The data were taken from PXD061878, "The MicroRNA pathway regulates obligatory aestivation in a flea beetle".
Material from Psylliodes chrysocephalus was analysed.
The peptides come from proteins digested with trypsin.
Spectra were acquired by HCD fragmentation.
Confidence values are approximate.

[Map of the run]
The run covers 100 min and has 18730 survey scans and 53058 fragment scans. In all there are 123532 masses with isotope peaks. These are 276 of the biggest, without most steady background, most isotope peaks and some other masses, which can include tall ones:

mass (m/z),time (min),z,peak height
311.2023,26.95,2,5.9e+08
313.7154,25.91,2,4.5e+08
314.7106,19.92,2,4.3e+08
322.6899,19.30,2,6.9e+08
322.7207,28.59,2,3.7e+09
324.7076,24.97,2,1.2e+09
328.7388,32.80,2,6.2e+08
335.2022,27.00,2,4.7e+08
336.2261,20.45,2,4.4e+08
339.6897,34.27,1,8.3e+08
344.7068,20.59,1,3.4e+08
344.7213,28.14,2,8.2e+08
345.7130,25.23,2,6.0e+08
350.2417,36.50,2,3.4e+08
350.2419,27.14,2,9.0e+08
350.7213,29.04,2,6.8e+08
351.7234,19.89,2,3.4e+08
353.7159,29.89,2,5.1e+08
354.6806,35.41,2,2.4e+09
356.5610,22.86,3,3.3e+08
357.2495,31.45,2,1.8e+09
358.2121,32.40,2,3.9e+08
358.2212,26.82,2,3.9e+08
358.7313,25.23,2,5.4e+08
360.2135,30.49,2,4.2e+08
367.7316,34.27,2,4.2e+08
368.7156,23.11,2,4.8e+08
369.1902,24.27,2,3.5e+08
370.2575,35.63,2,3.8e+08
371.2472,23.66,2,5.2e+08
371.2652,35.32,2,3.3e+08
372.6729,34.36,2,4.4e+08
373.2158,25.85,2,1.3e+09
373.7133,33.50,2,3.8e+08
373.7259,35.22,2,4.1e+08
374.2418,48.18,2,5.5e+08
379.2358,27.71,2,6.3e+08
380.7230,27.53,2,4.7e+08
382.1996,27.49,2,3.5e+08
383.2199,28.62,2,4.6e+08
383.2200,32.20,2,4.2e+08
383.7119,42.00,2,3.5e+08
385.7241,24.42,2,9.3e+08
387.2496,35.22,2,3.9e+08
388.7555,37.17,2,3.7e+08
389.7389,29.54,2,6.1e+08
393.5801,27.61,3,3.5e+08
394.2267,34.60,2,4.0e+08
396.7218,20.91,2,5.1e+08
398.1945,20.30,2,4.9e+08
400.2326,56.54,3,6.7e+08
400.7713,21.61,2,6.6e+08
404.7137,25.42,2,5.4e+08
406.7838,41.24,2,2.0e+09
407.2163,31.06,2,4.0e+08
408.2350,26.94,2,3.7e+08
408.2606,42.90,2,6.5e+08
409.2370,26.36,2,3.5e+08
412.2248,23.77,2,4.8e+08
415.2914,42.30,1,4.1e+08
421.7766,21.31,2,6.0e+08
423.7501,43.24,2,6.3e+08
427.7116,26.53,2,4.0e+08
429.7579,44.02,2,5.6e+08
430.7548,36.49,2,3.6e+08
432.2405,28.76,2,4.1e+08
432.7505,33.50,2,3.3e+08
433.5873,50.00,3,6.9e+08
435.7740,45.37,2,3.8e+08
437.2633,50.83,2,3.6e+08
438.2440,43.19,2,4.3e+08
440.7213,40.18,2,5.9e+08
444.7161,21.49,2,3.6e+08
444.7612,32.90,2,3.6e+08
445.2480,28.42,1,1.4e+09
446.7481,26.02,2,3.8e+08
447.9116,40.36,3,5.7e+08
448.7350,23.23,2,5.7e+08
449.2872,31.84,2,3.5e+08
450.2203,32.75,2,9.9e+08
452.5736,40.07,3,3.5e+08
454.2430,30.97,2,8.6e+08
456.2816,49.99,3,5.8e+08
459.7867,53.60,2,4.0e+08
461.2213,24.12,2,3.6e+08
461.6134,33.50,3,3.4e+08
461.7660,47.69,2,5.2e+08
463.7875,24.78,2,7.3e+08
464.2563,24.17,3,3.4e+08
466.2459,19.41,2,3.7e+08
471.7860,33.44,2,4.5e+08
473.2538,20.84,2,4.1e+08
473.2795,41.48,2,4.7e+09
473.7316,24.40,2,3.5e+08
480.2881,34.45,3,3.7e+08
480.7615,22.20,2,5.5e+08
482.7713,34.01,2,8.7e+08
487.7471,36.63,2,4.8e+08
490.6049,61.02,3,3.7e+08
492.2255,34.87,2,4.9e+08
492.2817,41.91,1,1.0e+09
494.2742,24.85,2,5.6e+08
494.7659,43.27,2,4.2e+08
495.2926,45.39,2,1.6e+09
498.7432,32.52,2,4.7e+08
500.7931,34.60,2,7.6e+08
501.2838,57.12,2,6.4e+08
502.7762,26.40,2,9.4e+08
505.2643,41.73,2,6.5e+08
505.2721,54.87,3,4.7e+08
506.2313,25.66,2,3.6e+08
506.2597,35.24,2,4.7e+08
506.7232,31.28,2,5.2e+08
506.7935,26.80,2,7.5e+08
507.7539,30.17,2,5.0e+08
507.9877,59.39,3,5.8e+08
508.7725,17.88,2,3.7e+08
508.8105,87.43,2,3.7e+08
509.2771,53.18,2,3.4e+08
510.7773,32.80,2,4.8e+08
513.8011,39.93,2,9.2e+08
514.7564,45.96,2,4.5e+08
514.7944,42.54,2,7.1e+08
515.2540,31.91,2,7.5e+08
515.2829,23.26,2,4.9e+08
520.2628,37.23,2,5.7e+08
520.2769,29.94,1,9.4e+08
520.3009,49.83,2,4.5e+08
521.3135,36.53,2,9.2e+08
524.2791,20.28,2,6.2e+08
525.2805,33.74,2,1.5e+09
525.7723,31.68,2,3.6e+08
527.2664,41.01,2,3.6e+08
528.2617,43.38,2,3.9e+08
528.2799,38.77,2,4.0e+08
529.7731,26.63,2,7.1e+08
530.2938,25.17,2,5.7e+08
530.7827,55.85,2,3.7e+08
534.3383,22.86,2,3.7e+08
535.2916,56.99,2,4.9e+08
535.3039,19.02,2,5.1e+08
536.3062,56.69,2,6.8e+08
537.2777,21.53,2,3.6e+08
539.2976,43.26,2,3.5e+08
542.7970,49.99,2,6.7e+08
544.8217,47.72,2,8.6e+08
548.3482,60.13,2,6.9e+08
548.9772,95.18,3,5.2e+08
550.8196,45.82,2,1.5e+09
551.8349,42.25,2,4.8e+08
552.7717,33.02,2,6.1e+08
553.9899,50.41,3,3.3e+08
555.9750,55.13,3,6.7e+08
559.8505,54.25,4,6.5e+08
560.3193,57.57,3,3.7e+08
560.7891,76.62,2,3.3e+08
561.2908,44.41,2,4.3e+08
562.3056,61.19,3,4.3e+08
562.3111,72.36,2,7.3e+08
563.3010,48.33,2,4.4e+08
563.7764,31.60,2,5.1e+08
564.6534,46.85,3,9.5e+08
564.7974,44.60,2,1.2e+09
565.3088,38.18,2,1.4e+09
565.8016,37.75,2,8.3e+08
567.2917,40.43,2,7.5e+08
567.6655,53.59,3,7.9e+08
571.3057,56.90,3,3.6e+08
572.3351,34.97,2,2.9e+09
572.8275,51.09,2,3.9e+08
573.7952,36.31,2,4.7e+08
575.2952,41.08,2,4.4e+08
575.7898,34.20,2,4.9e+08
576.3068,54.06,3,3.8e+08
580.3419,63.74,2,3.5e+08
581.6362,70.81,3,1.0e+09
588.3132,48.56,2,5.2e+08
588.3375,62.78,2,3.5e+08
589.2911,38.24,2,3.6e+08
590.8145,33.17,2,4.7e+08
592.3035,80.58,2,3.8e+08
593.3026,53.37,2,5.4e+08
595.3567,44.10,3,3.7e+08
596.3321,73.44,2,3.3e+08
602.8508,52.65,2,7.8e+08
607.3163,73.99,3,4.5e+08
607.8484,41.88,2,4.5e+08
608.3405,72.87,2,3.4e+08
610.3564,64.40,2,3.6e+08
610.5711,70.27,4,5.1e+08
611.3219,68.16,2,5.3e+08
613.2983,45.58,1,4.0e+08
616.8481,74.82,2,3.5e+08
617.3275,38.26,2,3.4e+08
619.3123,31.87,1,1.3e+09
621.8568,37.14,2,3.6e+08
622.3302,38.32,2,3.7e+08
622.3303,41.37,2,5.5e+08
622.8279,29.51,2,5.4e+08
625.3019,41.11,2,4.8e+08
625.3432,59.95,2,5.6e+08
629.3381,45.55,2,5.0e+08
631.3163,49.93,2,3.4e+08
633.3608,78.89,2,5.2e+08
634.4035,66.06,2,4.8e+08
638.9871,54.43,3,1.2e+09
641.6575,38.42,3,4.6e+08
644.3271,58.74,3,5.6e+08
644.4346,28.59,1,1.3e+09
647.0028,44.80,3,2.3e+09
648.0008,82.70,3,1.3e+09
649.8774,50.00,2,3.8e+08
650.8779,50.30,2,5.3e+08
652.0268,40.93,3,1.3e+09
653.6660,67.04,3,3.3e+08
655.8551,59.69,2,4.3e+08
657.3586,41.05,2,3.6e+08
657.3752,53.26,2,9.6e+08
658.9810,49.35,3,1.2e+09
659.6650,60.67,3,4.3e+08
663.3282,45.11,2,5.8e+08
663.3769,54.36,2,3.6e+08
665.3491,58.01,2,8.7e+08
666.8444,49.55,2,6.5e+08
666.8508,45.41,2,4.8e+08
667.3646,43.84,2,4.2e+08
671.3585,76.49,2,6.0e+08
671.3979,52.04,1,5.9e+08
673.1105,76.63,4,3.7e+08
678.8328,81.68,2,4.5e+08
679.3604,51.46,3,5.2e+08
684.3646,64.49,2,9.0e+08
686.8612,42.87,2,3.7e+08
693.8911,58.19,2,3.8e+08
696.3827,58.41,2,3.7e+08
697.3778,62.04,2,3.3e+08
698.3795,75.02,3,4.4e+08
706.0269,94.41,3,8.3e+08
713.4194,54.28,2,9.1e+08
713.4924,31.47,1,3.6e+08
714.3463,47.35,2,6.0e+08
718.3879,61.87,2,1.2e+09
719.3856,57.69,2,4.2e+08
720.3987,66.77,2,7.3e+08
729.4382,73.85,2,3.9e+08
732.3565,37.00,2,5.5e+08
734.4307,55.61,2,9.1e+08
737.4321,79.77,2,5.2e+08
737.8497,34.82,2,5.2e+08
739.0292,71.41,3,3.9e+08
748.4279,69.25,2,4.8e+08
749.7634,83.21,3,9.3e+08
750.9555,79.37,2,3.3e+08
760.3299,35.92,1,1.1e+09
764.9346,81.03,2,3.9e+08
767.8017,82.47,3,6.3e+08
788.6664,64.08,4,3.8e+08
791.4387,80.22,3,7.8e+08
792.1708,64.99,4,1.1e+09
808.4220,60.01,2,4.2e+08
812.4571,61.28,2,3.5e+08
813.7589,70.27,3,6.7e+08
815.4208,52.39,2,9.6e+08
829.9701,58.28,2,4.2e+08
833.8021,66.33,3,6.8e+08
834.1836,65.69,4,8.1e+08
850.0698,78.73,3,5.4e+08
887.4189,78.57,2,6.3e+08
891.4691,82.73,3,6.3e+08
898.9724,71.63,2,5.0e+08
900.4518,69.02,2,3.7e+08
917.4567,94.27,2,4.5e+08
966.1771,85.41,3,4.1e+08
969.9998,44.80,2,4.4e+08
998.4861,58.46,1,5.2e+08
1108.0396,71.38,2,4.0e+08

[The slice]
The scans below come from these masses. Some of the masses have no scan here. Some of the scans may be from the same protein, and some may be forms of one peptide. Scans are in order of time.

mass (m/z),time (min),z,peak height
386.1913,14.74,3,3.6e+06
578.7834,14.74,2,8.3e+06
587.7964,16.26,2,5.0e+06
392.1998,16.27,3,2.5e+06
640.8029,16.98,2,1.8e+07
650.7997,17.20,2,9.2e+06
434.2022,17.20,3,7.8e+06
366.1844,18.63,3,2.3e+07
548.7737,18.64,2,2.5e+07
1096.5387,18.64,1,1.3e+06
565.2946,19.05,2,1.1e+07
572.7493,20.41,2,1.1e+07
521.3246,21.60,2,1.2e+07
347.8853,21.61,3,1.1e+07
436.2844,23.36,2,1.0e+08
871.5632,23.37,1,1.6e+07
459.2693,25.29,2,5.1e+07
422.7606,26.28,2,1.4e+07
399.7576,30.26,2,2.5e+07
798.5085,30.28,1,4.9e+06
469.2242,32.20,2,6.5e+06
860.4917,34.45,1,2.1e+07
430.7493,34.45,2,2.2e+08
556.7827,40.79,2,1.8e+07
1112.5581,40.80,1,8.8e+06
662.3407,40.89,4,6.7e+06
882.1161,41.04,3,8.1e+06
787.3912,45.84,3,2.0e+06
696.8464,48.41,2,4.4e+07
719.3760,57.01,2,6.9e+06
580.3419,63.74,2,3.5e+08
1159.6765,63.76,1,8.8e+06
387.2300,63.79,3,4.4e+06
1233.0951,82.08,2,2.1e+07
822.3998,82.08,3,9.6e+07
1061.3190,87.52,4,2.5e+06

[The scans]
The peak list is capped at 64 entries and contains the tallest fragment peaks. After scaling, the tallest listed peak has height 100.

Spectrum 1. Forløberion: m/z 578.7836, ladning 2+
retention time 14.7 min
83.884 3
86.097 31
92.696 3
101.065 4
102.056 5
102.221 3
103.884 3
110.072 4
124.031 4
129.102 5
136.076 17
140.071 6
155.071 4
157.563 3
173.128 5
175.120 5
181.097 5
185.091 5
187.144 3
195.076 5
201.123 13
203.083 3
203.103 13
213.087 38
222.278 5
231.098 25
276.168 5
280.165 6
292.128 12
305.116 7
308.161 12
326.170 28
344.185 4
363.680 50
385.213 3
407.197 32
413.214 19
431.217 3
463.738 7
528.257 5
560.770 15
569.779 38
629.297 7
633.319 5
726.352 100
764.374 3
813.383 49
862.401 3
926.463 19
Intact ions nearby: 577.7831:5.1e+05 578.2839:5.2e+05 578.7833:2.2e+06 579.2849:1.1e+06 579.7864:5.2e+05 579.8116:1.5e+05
Identified fragments:
86.097  imm(L/I)
102.056  a1
110.072  imm(H)
173.128  int LS-CO
175.120  y1
185.091  int SP
201.123  int LS
203.103  a2
213.087  b2-H2O
231.098  b2
276.168  y2
326.170  b3-H2O
344.185  b3
363.680  y6 2+
407.197  y7 2+
431.217  b4
463.738  y8 2+
528.257  b5
569.779  prec-H2O 2+
629.297  y5
726.352  y6
813.383  y7
926.463  y8
Proposed peptide: ETLSPTDHTR
Confidence: 99%
Protein: Uncharacterized protein (PSYICH_LOCUS665, A0A9P0CKB1)

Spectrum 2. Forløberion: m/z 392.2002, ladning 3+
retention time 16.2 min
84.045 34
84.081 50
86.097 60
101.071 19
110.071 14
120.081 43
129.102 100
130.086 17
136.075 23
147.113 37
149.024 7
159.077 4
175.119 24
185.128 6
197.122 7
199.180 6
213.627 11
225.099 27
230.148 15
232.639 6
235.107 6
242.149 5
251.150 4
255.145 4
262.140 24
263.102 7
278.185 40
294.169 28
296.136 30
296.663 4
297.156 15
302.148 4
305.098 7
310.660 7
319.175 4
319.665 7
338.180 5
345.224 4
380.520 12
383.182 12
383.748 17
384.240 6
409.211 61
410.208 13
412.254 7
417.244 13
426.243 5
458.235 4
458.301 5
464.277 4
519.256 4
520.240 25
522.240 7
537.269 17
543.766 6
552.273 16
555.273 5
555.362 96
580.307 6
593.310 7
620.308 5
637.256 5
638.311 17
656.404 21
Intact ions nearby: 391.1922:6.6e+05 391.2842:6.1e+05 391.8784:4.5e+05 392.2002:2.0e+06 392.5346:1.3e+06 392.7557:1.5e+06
Identified fragments:
84.045  imm(Q-NH3)
84.081  imm(K-NH3)
86.097  imm(L/I)
101.071  imm(Q)
110.071  imm(H)
120.081  imm(F)
129.102  y1-H2O
130.086  y1-NH3
147.113  y1
159.077  b2
262.140  y2
296.136  b3
310.660  b6-H2O 2+
319.665  b6 2+
338.180  int SHI
409.211  y3
519.256  y4-H2O
520.240  y4-NH3
537.269  b5
543.766  y9-NH3 2+
552.273  y9 2+
620.308  b6-H2O
638.311  y5
Proposed peptide: ASHIQTQFDK
Confidence: 99%
Protein: Uncharacterized protein (PSYICH_LOCUS665, A0A9P0CKB1)

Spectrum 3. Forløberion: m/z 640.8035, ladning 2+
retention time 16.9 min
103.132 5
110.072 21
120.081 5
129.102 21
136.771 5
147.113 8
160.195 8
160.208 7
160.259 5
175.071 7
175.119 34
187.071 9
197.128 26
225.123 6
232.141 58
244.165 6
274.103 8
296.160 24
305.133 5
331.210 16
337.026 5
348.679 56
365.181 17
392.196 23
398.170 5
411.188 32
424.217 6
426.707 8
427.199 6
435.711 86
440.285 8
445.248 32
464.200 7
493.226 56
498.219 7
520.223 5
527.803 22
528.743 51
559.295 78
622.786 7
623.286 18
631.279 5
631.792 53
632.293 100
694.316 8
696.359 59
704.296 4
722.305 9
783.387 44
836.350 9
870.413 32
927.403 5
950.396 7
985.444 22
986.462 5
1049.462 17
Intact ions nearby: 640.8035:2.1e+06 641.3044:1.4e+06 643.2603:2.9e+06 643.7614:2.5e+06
Identified fragments:
110.072  imm(H)
175.071  int SS
175.119  y1
187.071  int AD
197.128  a2
225.123  b2
232.141  y2
274.103  int ADS
296.160  b3
331.210  y3
348.679  y6 2+
392.196  y7 2+
411.188  b4
426.707  y8-H2O 2+
427.199  y8-NH3 2+
435.711  y8 2+
445.248  y4
493.226  y9 2+
498.219  b5
528.743  y10 2+
559.295  y5
631.792  prec-H2O 2+
632.293  prec-NH3 2+
694.316  a7
696.359  y6
704.296  b7-H2O
722.305  b7
783.387  y7
836.350  b8
870.413  y8
950.396  b9
985.444  y9
1049.462  b10
Proposed peptide: [Gln->pyro-Glu]-QIADSSHNNVGR
Confidence: 99%
Protein: Uncharacterized protein (PSYICH_LOCUS665, A0A9P0CKB1)

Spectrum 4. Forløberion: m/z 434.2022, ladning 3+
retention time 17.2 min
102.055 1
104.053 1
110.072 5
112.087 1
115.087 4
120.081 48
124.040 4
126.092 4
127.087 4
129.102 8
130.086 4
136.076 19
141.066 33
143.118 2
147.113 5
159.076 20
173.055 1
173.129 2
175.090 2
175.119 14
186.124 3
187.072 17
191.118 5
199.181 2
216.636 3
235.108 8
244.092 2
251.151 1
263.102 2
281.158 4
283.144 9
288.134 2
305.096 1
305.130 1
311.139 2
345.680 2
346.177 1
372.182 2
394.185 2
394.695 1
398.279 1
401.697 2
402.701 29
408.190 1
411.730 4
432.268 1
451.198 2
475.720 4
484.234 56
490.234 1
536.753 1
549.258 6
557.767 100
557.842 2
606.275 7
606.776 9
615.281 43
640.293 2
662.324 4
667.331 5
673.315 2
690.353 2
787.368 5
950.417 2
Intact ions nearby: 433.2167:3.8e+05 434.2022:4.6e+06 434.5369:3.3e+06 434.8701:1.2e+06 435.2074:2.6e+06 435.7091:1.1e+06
Identified fragments:
102.055  imm(E)
112.087  imm(R-NH3)
120.081  imm(F)
136.076  imm(Y)
159.076  a2
175.119  y1
187.072  b2
216.636  y3 2+
235.108  int DF-CO
244.092  int NE
263.102  int DF
281.158  y4 2+
283.144  int FY-CO
311.139  int FY
345.680  y5 2+
372.182  y8 3+
394.185  y6-NH3 2+
402.701  y6 2+
432.268  y3
475.720  y7-NH3 2+
484.234  y7 2+
549.258  y8-NH3 2+
557.767  y8 2+
606.275  y9-H2O 2+
606.776  y9-H2O 2+ M+1
615.281  y9 2+
690.353  y5
787.368  y6-NH3
Proposed peptide: ADFYNEETRR
Confidence: 99%
Protein: Uncharacterized protein (PSYICH_LOCUS665, A0A9P0CKB1)

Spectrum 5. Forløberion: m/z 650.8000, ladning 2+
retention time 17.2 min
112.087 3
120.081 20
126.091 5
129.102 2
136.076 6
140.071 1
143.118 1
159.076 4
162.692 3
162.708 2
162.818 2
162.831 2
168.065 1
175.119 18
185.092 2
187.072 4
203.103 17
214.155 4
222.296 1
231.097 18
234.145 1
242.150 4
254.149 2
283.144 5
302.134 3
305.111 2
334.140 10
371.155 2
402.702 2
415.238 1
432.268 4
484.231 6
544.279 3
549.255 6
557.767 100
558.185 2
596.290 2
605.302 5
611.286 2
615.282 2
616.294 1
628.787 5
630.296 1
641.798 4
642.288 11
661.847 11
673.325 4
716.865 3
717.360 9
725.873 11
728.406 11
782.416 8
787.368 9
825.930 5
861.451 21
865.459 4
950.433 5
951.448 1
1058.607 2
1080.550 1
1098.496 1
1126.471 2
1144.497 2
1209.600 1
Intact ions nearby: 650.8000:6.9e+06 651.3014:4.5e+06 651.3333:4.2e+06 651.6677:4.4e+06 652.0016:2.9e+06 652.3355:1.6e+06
Same neutral mass as scan 4, at another charge and at about the same time. Shared peaks include that scan's b2, y1, y3, y6 2+, y7 2+, y8 2+ and y9 2+.
Identified fragments:
112.087  imm(R-NH3)
120.081  imm(F)
136.076  imm(Y)
159.076  a2
175.119  y1
187.072  b2
203.103  int ET-CO
231.097  int ET
334.140  b3
402.702  y6 2+
415.238  y3-NH3
432.268  y3
484.231  y7 2+
544.279  y4-NH3
549.255  y8-NH3 2+
557.767  y8 2+
615.282  y9 2+
641.798  prec-H2O 2+
642.288  prec-NH3 2+
673.325  y5-NH3
787.368  y6-NH3
950.433  y7-NH3
1126.471  b9
Proposed peptide: ADFYNEETRR
Confidence: 99%
Protein: Uncharacterized protein (PSYICH_LOCUS665, A0A9P0CKB1)

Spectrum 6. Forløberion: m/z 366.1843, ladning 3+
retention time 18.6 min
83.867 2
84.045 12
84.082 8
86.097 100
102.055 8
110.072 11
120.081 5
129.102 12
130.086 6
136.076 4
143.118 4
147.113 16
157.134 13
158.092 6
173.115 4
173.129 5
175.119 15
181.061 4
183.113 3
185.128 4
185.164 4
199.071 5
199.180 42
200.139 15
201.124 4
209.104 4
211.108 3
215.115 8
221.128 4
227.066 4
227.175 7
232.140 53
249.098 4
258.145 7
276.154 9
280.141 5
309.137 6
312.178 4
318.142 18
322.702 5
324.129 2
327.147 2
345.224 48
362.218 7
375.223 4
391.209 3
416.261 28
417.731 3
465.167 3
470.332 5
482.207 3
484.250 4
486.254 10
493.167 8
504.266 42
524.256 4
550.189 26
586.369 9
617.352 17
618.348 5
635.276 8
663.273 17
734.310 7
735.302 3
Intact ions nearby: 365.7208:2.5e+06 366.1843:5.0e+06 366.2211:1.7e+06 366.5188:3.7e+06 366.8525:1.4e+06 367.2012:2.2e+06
Identified fragments:
84.045  imm(E-H2O)
86.097  imm(L/I)
102.055  a1
110.072  imm(H)
157.134  int LA-CO
158.092  y1-NH3
173.115  y3 2+
175.119  y1
185.128  int LA
215.115  y2-NH3
227.066  b2-H2O
232.140  y2
324.129  int EHG
345.224  y3
362.218  y7 2+
416.261  y4
417.731  y8-H2O 2+
484.250  y9 2+
493.167  b4-H2O
550.189  b5-H2O
586.369  y6
663.273  b6-H2O
734.310  b7-H2O
Proposed peptide: EDEHGLALGR
Confidence: 99%
Protein: Uncharacterized protein (PSYICH_LOCUS665, A0A9P0CKB1)

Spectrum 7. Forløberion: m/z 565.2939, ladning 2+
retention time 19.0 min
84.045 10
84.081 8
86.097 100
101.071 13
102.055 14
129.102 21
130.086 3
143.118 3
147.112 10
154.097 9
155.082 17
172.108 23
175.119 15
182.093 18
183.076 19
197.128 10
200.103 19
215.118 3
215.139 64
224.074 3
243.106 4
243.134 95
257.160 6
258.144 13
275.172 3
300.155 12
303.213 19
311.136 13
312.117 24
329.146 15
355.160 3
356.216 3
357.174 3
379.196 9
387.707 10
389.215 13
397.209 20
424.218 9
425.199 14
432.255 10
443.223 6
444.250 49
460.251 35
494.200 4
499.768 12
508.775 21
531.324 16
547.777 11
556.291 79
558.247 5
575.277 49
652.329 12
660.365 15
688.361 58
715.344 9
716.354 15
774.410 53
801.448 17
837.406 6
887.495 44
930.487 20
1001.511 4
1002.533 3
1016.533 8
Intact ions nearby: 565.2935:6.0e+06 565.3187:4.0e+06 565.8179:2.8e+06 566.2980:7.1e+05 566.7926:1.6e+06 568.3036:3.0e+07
Identified fragments:
84.045  imm(E-H2O)
84.081  imm(K-NH3)
86.097  imm(L/I)
101.071  a1
102.055  imm(E)
129.102  y1-H2O
130.086  y1-NH3
147.112  y1
172.108  a2
182.093  b2-H2O
183.076  b2-NH3
200.103  b2
243.106  int NQ
257.160  y2-H2O
258.144  y2-NH3
275.172  y2
300.155  int LDA
311.136  b3-H2O
312.117  b3-NH3
329.146  b3
389.215  y3
424.218  b4-H2O
425.199  b4-NH3
443.223  y4-NH3
460.251  y4
556.291  prec-H2O 2+
558.247  y5-NH3
575.277  y5
652.329  b6-H2O
688.361  y6
801.448  y7
837.406  b8-H2O
930.487  y8
Proposed peptide: QAEILDANQK
Confidence: 99%
Protein: Uncharacterized protein (PSYICH_LOCUS665, A0A9P0CKB1)
Probably mixed in: LEINEVEKR, charge 2, m/z 565.32; its peaks: y1 175.119, b2 243.134, y2 303.213, b3 356.216, y3 432.255, y4 531.324, y5 660.365, y6 774.410, y7 887.495, y8 1016.533

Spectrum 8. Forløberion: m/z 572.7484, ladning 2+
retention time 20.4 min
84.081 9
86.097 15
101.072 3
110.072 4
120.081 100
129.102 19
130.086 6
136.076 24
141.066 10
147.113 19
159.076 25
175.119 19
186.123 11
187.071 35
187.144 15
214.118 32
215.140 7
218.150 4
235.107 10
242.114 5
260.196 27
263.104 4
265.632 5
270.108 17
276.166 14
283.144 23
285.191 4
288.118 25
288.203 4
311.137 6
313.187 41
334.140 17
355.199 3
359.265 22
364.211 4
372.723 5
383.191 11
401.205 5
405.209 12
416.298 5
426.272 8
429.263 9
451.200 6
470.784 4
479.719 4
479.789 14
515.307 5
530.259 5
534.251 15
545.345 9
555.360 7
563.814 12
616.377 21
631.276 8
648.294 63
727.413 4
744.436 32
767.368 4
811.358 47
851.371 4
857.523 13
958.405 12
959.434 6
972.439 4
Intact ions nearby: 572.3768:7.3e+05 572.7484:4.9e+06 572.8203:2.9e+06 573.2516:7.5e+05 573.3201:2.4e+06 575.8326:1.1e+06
Against scan 4, this peptide measures about 156.10 Da lighter. The peaks in common include that scan's b2 and y1. Moved by the same mass, divided by the ion's charge: that scan's y3 to 276.166 (y2 here), y5 to 534.251 (y4 here), y8 2+ to 479.719 (y7 2+ here).
Identified fragments:
120.081  imm(F)
136.076  imm(Y)
159.076  a2
175.119  y1
187.071  b2
235.107  int DF-CO
263.104  int DF
276.166  y2
283.144  int FY-CO
311.137  int FY
334.140  b3
405.209  y3
479.719  y7 2+
534.251  y4
648.294  y5
811.358  y6
Proposed peptide: ADFYNEETR
Confidence: 99%
Protein: Uncharacterized protein (PSYICH_LOCUS665, A0A9P0CKB1)
Probably mixed in: DATLQAELRK, charge 2, m/z 572.82; its peaks: y1 147.113, b3 288.118, b4 401.205, y3 416.298, y5 616.377, y6 744.436, y7 857.523

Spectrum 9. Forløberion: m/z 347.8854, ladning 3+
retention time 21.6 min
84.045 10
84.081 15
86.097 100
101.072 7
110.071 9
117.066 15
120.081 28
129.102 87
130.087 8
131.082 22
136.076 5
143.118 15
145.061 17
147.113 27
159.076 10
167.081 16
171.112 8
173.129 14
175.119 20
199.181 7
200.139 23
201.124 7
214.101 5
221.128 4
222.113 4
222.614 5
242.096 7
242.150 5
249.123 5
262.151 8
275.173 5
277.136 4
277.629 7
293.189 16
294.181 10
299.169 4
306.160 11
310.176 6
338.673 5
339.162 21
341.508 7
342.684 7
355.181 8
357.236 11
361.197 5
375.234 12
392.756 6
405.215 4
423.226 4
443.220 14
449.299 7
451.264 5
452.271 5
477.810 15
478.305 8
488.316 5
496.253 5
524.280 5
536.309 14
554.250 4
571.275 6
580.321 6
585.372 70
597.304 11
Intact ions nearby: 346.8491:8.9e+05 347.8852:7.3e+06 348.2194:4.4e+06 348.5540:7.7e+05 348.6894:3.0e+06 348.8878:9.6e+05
Identified fragments:
84.081  imm(K-NH3)
86.097  imm(L/I)
117.066  a2
145.061  b2
175.119  y1
242.150  int GLA
262.151  y2
293.189  y5 2+
357.236  y6 2+
375.234  y3
392.756  y7 2+
449.299  y8 2+
477.810  y9 2+
488.316  y4
585.372  y5
Proposed peptide: SGLAKPLLSR
Confidence: 99%
Protein: Uncharacterized protein (PSYICH_LOCUS665, A0A9P0CKB1)

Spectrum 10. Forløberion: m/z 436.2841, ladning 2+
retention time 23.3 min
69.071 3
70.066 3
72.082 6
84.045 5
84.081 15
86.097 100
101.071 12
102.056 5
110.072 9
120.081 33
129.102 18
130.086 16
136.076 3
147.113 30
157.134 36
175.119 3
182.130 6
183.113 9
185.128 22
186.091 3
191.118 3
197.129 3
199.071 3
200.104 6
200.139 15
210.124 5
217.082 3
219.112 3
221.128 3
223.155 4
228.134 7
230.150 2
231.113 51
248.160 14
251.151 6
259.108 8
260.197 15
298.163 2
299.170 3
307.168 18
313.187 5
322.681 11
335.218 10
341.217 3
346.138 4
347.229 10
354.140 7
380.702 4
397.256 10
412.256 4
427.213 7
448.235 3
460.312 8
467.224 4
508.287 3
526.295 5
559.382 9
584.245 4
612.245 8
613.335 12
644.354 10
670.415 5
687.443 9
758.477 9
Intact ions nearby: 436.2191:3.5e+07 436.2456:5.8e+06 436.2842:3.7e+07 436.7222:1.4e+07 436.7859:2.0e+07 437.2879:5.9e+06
Identified fragments:
72.082  imm(V)
84.045  imm(Q-NH3)
84.081  imm(K-NH3)
86.097  imm(L/I)
101.071  imm(Q)
129.102  y1-H2O
130.086  y1-NH3
147.113  y1
157.134  a2
185.128  b2
200.104  int AQ
200.139  int QV-CO
228.134  int QV
230.150  y2-H2O
248.160  y2
299.170  int AQV
313.187  b3
335.218  y6-H2O 2+
341.217  int QVL
347.229  y3
412.256  b4
460.312  y4
559.382  y5
670.415  y6-NH3
687.443  y6
758.477  y7
Proposed peptide: IAQVLVTK
Confidence: 99%
Protein: Uncharacterized protein (PSYICH_LOCUS665, A0A9P0CKB1)

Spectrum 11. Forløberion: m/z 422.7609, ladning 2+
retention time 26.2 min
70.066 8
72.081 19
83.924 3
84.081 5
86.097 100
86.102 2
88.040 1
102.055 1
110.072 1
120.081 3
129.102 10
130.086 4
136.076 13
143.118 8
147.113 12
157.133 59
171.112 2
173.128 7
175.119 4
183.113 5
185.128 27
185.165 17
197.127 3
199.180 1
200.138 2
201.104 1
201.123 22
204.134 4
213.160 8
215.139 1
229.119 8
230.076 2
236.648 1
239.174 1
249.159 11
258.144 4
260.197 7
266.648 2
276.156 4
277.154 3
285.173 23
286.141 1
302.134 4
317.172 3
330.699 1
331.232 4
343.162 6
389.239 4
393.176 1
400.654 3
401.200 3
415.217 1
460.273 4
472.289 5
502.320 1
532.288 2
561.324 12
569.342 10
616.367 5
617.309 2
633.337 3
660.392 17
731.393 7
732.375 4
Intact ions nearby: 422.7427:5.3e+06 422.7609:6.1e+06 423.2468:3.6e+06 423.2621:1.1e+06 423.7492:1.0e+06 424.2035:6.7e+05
Identified fragments:
72.081  imm(V)
84.081  imm(K-NH3)
86.097  imm(L/I)
102.055  imm(E)
129.102  y1-H2O
130.086  y1-NH3
147.113  y1
157.133  a2
173.128  int VT-CO
183.113  int VT-H2O
185.128  b2
185.165  int LV-CO
201.123  int VT
213.160  int LV
260.197  y2
302.134  int TEA
330.699  y6 2+
331.232  y3
401.200  int VTEA
415.217  int TEAL
460.273  y4
561.324  y5
660.392  y6
Proposed peptide: ALVTEALK
Confidence: 99%
Protein: Uncharacterized protein (PSYICH_LOCUS665, A0A9P0CKB1)

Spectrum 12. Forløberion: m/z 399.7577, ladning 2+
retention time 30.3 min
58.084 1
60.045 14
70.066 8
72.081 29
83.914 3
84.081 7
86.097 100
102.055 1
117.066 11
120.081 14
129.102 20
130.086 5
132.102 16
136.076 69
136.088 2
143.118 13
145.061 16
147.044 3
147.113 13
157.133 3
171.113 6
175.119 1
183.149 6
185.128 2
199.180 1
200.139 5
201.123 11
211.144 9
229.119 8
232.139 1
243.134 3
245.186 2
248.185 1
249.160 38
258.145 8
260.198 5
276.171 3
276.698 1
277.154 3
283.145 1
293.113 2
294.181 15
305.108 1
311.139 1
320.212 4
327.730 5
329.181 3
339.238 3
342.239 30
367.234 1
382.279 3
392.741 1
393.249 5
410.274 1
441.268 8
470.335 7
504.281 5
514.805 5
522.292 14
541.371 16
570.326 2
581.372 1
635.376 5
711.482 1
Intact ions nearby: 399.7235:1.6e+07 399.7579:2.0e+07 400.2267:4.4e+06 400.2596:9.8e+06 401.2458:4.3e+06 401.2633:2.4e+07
Against scan 9, the neutral mass is about 243.13 Da lighter. Shared peaks include that scan's b2. Moved by the same mass, divided by the ion's charge: that scan's y3 to 132.102 (y1 here), y4 to 245.186 (y2 here), y5 to 342.239 (y3 here), y8 2+ to 327.730 (y6 2+ here).
Identified fragments:
60.045  a1
70.066  imm(P)
84.081  imm(K-NH3)
86.097  imm(L/I)
117.066  a2
132.102  y1
145.061  b2
245.186  y2
258.145  b3
327.730  y6 2+
329.181  b4
339.238  int KPL
342.239  y3
410.274  int LAKP
470.335  y4
541.371  y5
711.482  y7
Proposed peptide: SGLAKPLL
Confidence: 99%
Protein: Uncharacterized protein (PSYICH_LOCUS665, A0A9P0CKB1)

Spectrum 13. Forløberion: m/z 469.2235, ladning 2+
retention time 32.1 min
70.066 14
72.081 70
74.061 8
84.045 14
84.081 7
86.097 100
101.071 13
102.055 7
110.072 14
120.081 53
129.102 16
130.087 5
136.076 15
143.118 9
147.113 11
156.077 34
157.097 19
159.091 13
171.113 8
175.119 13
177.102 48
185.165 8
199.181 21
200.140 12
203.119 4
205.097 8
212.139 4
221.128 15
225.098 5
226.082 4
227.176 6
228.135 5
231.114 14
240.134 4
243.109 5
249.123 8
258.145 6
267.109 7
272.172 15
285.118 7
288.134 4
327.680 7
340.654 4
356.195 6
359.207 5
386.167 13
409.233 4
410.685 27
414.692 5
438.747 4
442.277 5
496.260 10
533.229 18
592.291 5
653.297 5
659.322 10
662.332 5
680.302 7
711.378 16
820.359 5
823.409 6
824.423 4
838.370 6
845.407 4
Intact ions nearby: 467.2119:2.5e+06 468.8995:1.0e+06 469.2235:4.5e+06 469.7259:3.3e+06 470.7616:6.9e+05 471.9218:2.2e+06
Identified fragments:
72.081  imm(V)
74.061  imm(T)
84.045  imm(E-H2O)
102.055  imm(E)
110.072  imm(H)
120.081  imm(F)
129.102  a2
156.077  y1
157.097  b2
240.134  b3-H2O
258.145  b3
267.109  y2-H2O
285.118  y2
340.654  y5 2+
386.167  y3
410.685  y7-H2O 2+
533.229  y4
680.302  y5
820.359  y7-H2O
838.370  y7
Proposed peptide: VGTFFTEH
Confidence: 99%
Protein: Uncharacterized protein (PSYICH_LOCUS665, A0A9P0CKB1)

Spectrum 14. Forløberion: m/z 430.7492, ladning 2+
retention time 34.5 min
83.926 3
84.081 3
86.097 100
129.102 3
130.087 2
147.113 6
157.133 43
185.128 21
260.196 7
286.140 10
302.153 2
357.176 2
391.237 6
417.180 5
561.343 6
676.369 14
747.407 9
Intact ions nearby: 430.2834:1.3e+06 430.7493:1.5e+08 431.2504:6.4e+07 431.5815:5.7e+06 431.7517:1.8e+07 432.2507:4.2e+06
Identified fragments:
84.081  imm(K-NH3)
86.097  imm(L/I)
129.102  y1-H2O
130.087  y1-NH3
147.113  y1
157.133  a2
185.128  b2
260.196  y2
286.140  int DGL
302.153  int GLM
357.176  b4
391.237  y3
417.180  int DGLM
561.343  y5
676.369  y6
747.407  y7
Proposed peptide: LADGLMLK
Confidence: 99%
Protein: Uncharacterized protein (PSYICH_LOCUS665, A0A9P0CKB1)

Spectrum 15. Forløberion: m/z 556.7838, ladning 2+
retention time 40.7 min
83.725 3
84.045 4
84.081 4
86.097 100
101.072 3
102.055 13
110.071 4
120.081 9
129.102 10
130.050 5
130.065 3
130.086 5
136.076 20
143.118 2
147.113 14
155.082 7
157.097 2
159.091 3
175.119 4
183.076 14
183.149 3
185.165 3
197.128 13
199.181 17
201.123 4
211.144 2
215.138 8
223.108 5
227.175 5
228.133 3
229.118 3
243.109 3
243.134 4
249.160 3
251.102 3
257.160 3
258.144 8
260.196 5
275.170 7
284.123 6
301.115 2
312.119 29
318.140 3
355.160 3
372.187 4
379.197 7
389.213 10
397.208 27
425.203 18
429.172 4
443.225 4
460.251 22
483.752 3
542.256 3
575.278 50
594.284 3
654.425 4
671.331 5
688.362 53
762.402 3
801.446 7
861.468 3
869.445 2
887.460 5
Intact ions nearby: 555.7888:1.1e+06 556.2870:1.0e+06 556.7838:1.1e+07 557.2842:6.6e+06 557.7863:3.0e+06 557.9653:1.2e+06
Relative to scan 7, this peptide measures about 17.02 Da lighter. Shared peaks include that scan's y1, y2, y3, y4, y5, y6 and y7. Moved by the same mass: scan 7's b2 to 183.076, b3 to 312.119.
Identified fragments:
84.045  a1
84.081  imm(K-NH3)
86.097  imm(L/I)
101.072  imm(Q)
102.055  imm(E)
129.102  y1-H2O
130.086  y1-NH3
147.113  y1
155.082  a2
183.076  b2
199.181  int IL-CO
201.123  int LD-CO
215.138  int EI-CO
227.175  int IL
229.118  int LD
243.109  int NQ
243.134  int EI
257.160  y2-H2O
258.144  y2-NH3
275.170  y2
284.123  a3
301.115  int DAN
312.119  b3
372.187  y3-NH3
389.213  y3
397.208  a4
425.203  b4
429.172  int DANQ
443.225  y4-NH3
460.251  y4
575.278  y5
671.331  y6-NH3
688.362  y6
801.446  y7
Proposed peptide: [Gln->pyro-Glu]-QAEILDANQK
Confidence: 99%
Protein: Uncharacterized protein (PSYICH_LOCUS665, A0A9P0CKB1)

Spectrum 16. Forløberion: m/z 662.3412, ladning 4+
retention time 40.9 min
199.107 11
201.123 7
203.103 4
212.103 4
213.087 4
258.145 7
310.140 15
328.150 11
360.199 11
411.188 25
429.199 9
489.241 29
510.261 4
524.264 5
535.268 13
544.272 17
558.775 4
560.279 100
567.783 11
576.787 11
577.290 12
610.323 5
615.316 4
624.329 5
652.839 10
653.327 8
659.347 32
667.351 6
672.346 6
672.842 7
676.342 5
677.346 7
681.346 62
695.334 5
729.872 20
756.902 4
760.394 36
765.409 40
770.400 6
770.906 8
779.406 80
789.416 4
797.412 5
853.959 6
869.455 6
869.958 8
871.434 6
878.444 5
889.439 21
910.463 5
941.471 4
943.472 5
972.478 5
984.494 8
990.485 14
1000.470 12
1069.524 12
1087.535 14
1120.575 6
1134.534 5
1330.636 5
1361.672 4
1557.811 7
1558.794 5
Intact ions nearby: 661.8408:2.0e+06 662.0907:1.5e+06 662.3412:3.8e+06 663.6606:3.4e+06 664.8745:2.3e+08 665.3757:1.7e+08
Identified fragments:
199.107  int PT
201.123  int SL
212.103  int GGP
258.145  int VGT
310.140  int PTE-H2O
328.150  int PTE
360.199  y3
429.199  int PTET
489.241  y4
524.264  b9 2+
535.268  y10-H2O 2+
544.272  y10 2+
558.775  b10-H2O 2+
560.279  y5
567.783  b10 2+
615.316  b11-H2O 2+
624.329  b11 2+
652.839  b12 2+
659.347  y6
672.346  b13-H2O 2+
672.842  b13-H2O 2+ M+1
681.346  b13 2+
729.872  b14 2+
760.394  y7
770.400  b15-H2O 2+
770.906  b15-H2O 2+ M+1
779.406  b15 2+
869.455  b17-H2O 2+
869.958  b17-H2O 2+ M+1
871.434  y8-H2O
889.439  y8
910.463  b8
972.478  y9-H2O
984.494  b19-H2O 2+
990.485  y9
1069.524  y10-H2O
1087.535  y10
1361.672  b13
1557.811  b15
Proposed peptide: KVGTFFTEHSLGGPVPTETVAENAR selected as M+2
Confidence: 99%
Protein: Uncharacterized protein (PSYICH_LOCUS665, A0A9P0CKB1)

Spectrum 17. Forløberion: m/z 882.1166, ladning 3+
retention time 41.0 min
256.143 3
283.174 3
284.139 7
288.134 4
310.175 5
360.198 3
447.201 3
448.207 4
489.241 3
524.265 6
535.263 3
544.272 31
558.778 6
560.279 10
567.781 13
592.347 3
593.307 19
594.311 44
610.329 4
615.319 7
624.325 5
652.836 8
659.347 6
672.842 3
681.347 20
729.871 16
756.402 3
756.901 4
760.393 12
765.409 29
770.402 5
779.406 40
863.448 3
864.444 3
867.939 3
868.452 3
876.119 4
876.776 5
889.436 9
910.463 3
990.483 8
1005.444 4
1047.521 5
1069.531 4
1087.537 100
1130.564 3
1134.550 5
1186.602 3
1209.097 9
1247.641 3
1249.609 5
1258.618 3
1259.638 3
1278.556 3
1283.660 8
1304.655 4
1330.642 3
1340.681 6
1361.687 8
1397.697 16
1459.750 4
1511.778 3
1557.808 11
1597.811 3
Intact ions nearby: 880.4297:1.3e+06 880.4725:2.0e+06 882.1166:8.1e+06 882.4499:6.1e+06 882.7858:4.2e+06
Identified fragments:
360.198  y3
489.241  y4
524.265  b9 2+
535.263  y10-H2O 2+
544.272  y10 2+
558.778  b10-H2O 2+
560.279  y5
567.781  b10 2+
615.319  b11-H2O 2+
624.325  b11 2+
652.836  b12 2+
659.347  y6
681.347  b13 2+
729.871  b14 2+
760.393  y7
770.402  b15-H2O 2+
779.406  b15 2+
867.939  y17 2+
876.119  prec-H2O 3+
889.436  y8
910.463  b8
990.483  y9
1047.521  b9
1069.531  y10-H2O
1087.537  y10
1134.550  b10
1186.602  y11
1209.097  y23 2+
1247.641  b11
1249.609  y24-H2O 2+
1258.618  y24 2+
1283.660  y12
1304.655  b12
1340.681  y13
1361.687  b13
1397.697  y14
1557.808  b15
1597.811  y16
Proposed peptide: KVGTFFTEHSLGGPVPTETVAENAR
Confidence: 99%
Protein: Uncharacterized protein (PSYICH_LOCUS665, A0A9P0CKB1)

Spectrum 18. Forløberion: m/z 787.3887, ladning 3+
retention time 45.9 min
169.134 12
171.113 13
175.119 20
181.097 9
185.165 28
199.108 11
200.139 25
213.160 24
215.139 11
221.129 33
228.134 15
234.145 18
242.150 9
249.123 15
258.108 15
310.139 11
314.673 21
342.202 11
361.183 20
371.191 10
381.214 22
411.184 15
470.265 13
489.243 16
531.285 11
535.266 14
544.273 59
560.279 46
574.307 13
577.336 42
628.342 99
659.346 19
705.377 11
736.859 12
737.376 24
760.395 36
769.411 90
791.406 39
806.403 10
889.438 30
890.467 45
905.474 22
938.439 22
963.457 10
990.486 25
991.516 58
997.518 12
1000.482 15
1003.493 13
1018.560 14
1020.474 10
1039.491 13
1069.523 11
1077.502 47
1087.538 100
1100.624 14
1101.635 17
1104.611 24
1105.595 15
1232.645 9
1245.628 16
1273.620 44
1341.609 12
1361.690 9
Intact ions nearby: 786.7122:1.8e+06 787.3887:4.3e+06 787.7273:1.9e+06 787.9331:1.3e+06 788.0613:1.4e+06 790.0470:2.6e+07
Against scan 17, this peptide measures about 284.18 Da lighter. The peaks in common include that scan's y4, y5, y6, y7, y8, y9, y10 and y10 2+. Shifted by that mass: scan 17's b11 to 963.457 (b8 here), b12 to 1020.474 (b9 here), b13 to 1077.502 (b10 here), b15 to 1273.620 (b12 here).
Identified fragments:
175.119  y1
221.129  a2
228.134  int LGG
249.123  b2
489.243  y4
535.266  y10-H2O 2+
544.273  y10 2+
560.279  y5
659.346  y6
760.395  y7
889.438  y8
963.457  b8
990.486  y9
1020.474  b9
1069.523  y10-H2O
1077.502  b10
1087.538  y10
1245.628  a12
1273.620  b12
Proposed peptide: TFFTEHSLGGPVPTETVAENAR
Confidence: 99%
Protein: Uncharacterized protein (PSYICH_LOCUS665, A0A9P0CKB1)

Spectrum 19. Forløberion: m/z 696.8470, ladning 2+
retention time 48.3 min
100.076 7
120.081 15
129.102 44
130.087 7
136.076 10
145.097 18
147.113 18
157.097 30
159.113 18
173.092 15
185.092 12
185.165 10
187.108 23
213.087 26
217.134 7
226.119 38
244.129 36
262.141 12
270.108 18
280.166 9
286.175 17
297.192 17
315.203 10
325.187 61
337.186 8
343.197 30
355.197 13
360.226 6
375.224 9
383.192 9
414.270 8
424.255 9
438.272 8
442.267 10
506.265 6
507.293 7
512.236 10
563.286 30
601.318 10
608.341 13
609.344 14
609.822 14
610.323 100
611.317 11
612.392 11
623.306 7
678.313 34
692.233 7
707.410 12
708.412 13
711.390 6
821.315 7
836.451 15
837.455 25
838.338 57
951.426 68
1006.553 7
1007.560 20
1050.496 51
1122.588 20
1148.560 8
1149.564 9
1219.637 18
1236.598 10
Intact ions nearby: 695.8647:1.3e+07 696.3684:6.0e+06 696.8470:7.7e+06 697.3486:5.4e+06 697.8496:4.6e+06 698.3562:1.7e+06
Identified fragments:
129.102  a2
130.087  y1-NH3
147.113  y1
157.097  b2
159.113  int VS-CO
187.108  int VS
226.119  b3-H2O
244.129  b3
262.141  y2
286.175  int VSV
315.203  a4
325.187  b4-H2O
343.197  b4
375.224  y3
414.270  a5
424.255  b5-H2O
442.267  b5
506.265  y4
563.286  y5
678.313  y6
821.315  y7-NH3
838.338  y7
951.426  y8
1050.496  y9
1149.564  y10
1236.598  y11
Proposed peptide: GVSVVIC[Carbamidomethyl]N[Deamidated]GMLDK
Confidence: 99%
Protein: Uncharacterized protein (PSYICH_LOCUS665, A0A9P0CKB1)

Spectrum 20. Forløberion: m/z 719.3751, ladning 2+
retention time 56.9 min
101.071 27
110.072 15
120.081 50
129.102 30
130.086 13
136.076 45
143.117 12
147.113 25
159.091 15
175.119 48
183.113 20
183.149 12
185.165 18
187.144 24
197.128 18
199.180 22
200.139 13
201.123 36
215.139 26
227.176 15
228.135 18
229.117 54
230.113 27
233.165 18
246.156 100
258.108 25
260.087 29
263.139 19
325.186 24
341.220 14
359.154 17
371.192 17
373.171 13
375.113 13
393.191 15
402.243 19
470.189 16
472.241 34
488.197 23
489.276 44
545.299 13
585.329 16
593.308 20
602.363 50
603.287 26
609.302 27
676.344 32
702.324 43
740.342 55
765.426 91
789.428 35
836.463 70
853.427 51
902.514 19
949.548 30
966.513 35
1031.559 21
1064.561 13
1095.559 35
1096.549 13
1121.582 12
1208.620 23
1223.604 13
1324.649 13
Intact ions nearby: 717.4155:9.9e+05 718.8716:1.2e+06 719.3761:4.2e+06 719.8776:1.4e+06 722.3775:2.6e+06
Identified fragments:
101.071  imm(Q)
175.119  y1
187.144  a2
197.128  b2-H2O
215.139  b2
325.186  b3-H2O
359.154  int TQE
371.192  int QEL
393.191  y3
472.241  b4
585.329  b5
593.308  y5
676.344  y6-CH4SO
740.342  y6
789.428  y7-CH4SO
853.427  y7
902.514  y8-CH4SO
966.513  y8
1031.559  y9-CH4SO
1095.559  y9
1223.604  y10
1324.649  y11
Proposed peptide: LTQELLM[Oxidation]SLSMR
Confidence: 95%
Protein: Uncharacterized protein (PSYICH_LOCUS665, A0A9P0CKB1)

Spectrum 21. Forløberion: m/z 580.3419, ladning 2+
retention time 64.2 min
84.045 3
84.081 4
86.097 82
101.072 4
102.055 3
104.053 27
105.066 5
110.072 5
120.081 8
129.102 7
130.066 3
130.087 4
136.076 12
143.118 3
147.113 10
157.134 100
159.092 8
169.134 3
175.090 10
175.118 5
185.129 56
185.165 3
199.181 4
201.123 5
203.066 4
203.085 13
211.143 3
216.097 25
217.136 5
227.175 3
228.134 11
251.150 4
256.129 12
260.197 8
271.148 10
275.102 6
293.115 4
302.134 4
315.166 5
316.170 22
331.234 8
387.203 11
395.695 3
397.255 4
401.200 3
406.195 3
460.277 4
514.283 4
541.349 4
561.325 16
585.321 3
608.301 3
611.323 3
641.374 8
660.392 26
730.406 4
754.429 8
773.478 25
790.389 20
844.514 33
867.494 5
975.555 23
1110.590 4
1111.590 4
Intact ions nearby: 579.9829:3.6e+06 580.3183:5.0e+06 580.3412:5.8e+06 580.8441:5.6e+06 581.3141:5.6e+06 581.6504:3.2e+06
Compared with scan 11, this peptide measures about 315.16 Da heavier. The peaks in common include scan 11's b2, y1, y2, y3, y4, y5 and y6.
Identified fragments:
84.045  imm(E-H2O)
84.081  imm(K-NH3)
86.097  imm(L/I)
102.055  imm(E)
104.053  imm(M)
129.102  y1-H2O
130.087  y1-NH3
147.113  y1
157.134  a2
175.090  int MA-CO
185.129  b2
201.123  int VT
203.085  int MA
260.197  y2
302.134  int TEA
316.170  b3
331.234  y3
387.203  b4
401.200  int VTEA
460.277  y4
561.325  y5
660.392  y6
773.478  y7
844.514  y8
975.555  y9
Proposed peptide: ALMALVTEALK
Confidence: 99%
Protein: Uncharacterized protein (PSYICH_LOCUS665, A0A9P0CKB1)

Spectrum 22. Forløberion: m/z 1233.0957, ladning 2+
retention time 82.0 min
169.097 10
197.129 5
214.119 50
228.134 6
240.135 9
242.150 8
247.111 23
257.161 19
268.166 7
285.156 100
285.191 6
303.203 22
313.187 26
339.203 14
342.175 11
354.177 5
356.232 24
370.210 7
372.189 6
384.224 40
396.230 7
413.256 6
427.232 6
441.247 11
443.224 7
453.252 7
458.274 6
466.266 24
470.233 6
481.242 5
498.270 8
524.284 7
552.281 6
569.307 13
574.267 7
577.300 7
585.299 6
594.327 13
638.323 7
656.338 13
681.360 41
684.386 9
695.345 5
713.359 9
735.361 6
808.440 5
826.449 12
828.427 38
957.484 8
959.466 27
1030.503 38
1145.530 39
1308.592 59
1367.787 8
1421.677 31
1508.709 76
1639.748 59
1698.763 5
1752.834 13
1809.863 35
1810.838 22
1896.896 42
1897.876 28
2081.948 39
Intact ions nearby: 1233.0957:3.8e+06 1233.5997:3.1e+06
Identified fragments:
214.119  b3
228.134  int AVG
242.150  int AAV
257.161  a4
285.156  b4
285.191  y3-H2O
303.203  y3
313.187  int AAAV
356.232  a5
372.189  int VGQS
384.224  b5
441.247  b6
466.266  y4
552.281  b7-NH3
569.307  b7
577.300  y5-NH3
594.327  y5
638.323  b8-H2O
656.338  b8
681.360  y6
695.345  b9-H2O
713.359  b9
808.440  b10-H2O
826.449  b10
828.427  y7
957.484  b11
959.466  y8
1030.503  y9
1145.530  y10
1308.592  y11
1421.677  y12
1508.709  y13
1639.748  y14
1752.834  y15
1809.863  y16
1896.896  y17
2081.948  y19
Proposed peptide: AAAAVGQSGLMSLYDAMFSQYGVK
Confidence: 99%
Protein: Uncharacterized protein (PSYICH_LOCUS665, A0A9P0CKB1)

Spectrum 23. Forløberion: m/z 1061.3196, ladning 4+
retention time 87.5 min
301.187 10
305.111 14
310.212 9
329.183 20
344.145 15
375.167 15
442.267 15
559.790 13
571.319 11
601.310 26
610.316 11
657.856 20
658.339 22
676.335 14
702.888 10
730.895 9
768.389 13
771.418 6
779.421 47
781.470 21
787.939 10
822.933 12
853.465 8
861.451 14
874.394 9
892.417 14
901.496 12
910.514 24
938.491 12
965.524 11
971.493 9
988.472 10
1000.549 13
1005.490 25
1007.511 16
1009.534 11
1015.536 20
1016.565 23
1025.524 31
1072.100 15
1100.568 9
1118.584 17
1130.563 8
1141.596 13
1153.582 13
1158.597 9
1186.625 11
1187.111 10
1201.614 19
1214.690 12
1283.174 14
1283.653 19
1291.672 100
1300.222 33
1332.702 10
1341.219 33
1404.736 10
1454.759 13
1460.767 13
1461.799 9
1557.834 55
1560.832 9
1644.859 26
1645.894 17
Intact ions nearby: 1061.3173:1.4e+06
Identified fragments:
301.187  y3
310.212  int IVP
329.183  int TLN
375.167  b3
442.267  int ITLN
676.335  b6
730.895  y14 2+
779.421  y15 2+
781.470  y8
822.933  y16 2+
861.451  y25 3+
874.394  b8-H2O
892.417  b8
910.514  y9
965.524  y19 2+
988.472  b9-NH3
1005.490  b9
1007.511  y10-H2O
1025.524  y10
1100.568  b10-H2O
1118.584  b10
1186.625  y23 2+
1201.614  b11-H2O
1283.174  y25-NH3 2+
1291.672  y25 2+
1332.702  b12
1341.219  y26 2+
1454.759  y28 2+
1460.767  y14
1557.834  y15
1644.859  y16
Proposed peptide: NLM[Oxidation]STLSELITLNIVPIINTNDAVSPPPQIDEPIGGRPGK selected as M+2
Confidence: 80%
Next best: NLM[Oxidation]STLSELITLN[Deamidated]IVPIINTNDAVSPPPQIDEPIGGRPGK selected as M+1 - 5%
Protein: Uncharacterized protein (PSYICH_LOCUS665, A0A9P0CKB1)

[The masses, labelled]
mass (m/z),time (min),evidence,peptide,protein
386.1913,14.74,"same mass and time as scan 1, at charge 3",ETLSPTDHTR,Uncharacterized protein (A0A9P0CKB1)
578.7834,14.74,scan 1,ETLSPTDHTR,Uncharacterized protein (A0A9P0CKB1)
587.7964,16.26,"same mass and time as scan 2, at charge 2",ASHIQTQFDK,Uncharacterized protein (A0A9P0CKB1)
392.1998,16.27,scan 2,ASHIQTQFDK,Uncharacterized protein (A0A9P0CKB1)
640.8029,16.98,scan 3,[Gln->pyro-Glu]-QIADSSHNNVGR,Uncharacterized protein (A0A9P0CKB1)
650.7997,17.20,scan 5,ADFYNEETRR,Uncharacterized protein (A0A9P0CKB1)
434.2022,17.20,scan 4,ADFYNEETRR,Uncharacterized protein (A0A9P0CKB1)
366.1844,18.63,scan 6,EDEHGLALGR,Uncharacterized protein (A0A9P0CKB1)
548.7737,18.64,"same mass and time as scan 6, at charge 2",EDEHGLALGR,Uncharacterized protein (A0A9P0CKB1)
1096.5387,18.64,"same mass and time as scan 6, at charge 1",EDEHGLALGR,Uncharacterized protein (A0A9P0CKB1)
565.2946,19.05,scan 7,QAEILDANQK,Uncharacterized protein (A0A9P0CKB1)
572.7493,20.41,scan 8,ADFYNEETR,Uncharacterized protein (A0A9P0CKB1)
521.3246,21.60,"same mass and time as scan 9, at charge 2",SGLAKPLLSR,Uncharacterized protein (A0A9P0CKB1)
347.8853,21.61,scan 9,SGLAKPLLSR,Uncharacterized protein (A0A9P0CKB1)
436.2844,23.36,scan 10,IAQVLVTK,Uncharacterized protein (A0A9P0CKB1)
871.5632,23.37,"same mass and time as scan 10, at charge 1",IAQVLVTK,Uncharacterized protein (A0A9P0CKB1)
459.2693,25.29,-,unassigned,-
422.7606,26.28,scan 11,ALVTEALK,Uncharacterized protein (A0A9P0CKB1)
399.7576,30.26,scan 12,SGLAKPLL,Uncharacterized protein (A0A9P0CKB1)
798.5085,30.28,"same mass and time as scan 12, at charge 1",SGLAKPLL,Uncharacterized protein (A0A9P0CKB1)
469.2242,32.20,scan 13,VGTFFTEH,Uncharacterized protein (A0A9P0CKB1)
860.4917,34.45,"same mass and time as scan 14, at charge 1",LADGLMLK,Uncharacterized protein (A0A9P0CKB1)
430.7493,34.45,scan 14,LADGLMLK,Uncharacterized protein (A0A9P0CKB1)
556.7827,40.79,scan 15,[Gln->pyro-Glu]-QAEILDANQK,Uncharacterized protein (A0A9P0CKB1)
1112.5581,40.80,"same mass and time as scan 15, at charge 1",[Gln->pyro-Glu]-QAEILDANQK,Uncharacterized protein (A0A9P0CKB1)
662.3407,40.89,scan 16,KVGTFFTEHSLGGPVPTETVAENAR selected as M+2,Uncharacterized protein (A0A9P0CKB1)
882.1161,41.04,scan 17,KVGTFFTEHSLGGPVPTETVAENAR,Uncharacterized protein (A0A9P0CKB1)
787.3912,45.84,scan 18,TFFTEHSLGGPVPTETVAENAR,Uncharacterized protein (A0A9P0CKB1)
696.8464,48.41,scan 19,GVSVVIC[Carbamidomethyl]N[Deamidated]GMLDK,Uncharacterized protein (A0A9P0CKB1)
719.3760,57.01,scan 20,LTQELLM[Oxidation]SLSMR,Uncharacterized protein (A0A9P0CKB1)
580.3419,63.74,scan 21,ALMALVTEALK,Uncharacterized protein (A0A9P0CKB1)
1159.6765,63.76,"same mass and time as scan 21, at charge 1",ALMALVTEALK,Uncharacterized protein (A0A9P0CKB1)
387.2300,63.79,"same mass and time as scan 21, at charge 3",ALMALVTEALK,Uncharacterized protein (A0A9P0CKB1)
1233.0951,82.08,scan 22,AAAAVGQSGLMSLYDAMFSQYGVK,Uncharacterized protein (A0A9P0CKB1)
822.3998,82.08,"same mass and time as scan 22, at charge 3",AAAAVGQSGLMSLYDAMFSQYGVK,Uncharacterized protein (A0A9P0CKB1)
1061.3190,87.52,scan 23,NLM[Oxidation]STLSELITLNIVPIINTNDAVSPPPQIDEPIGGRPGK selected as M+2 (uncertain),Uncharacterized protein (A0A9P0CKB1)

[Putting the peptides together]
- Scans 1, 2, 3, 4, 5, 6, 7, 8, 9, 10, 11, 12, 13, 14, 15, 16, 17, 18, 19, 20, 21, 22 and 23: 20 peptides of Uncharacterized protein (PSYICH_LOCUS665, A0A9P0CKB1). These scans cover residues 34-43, 78-87, 120-141, 152-233, 317-329, 339-363, 392-401, 409-418, 435-446, 453-460 and 508-518 of its 661 residues.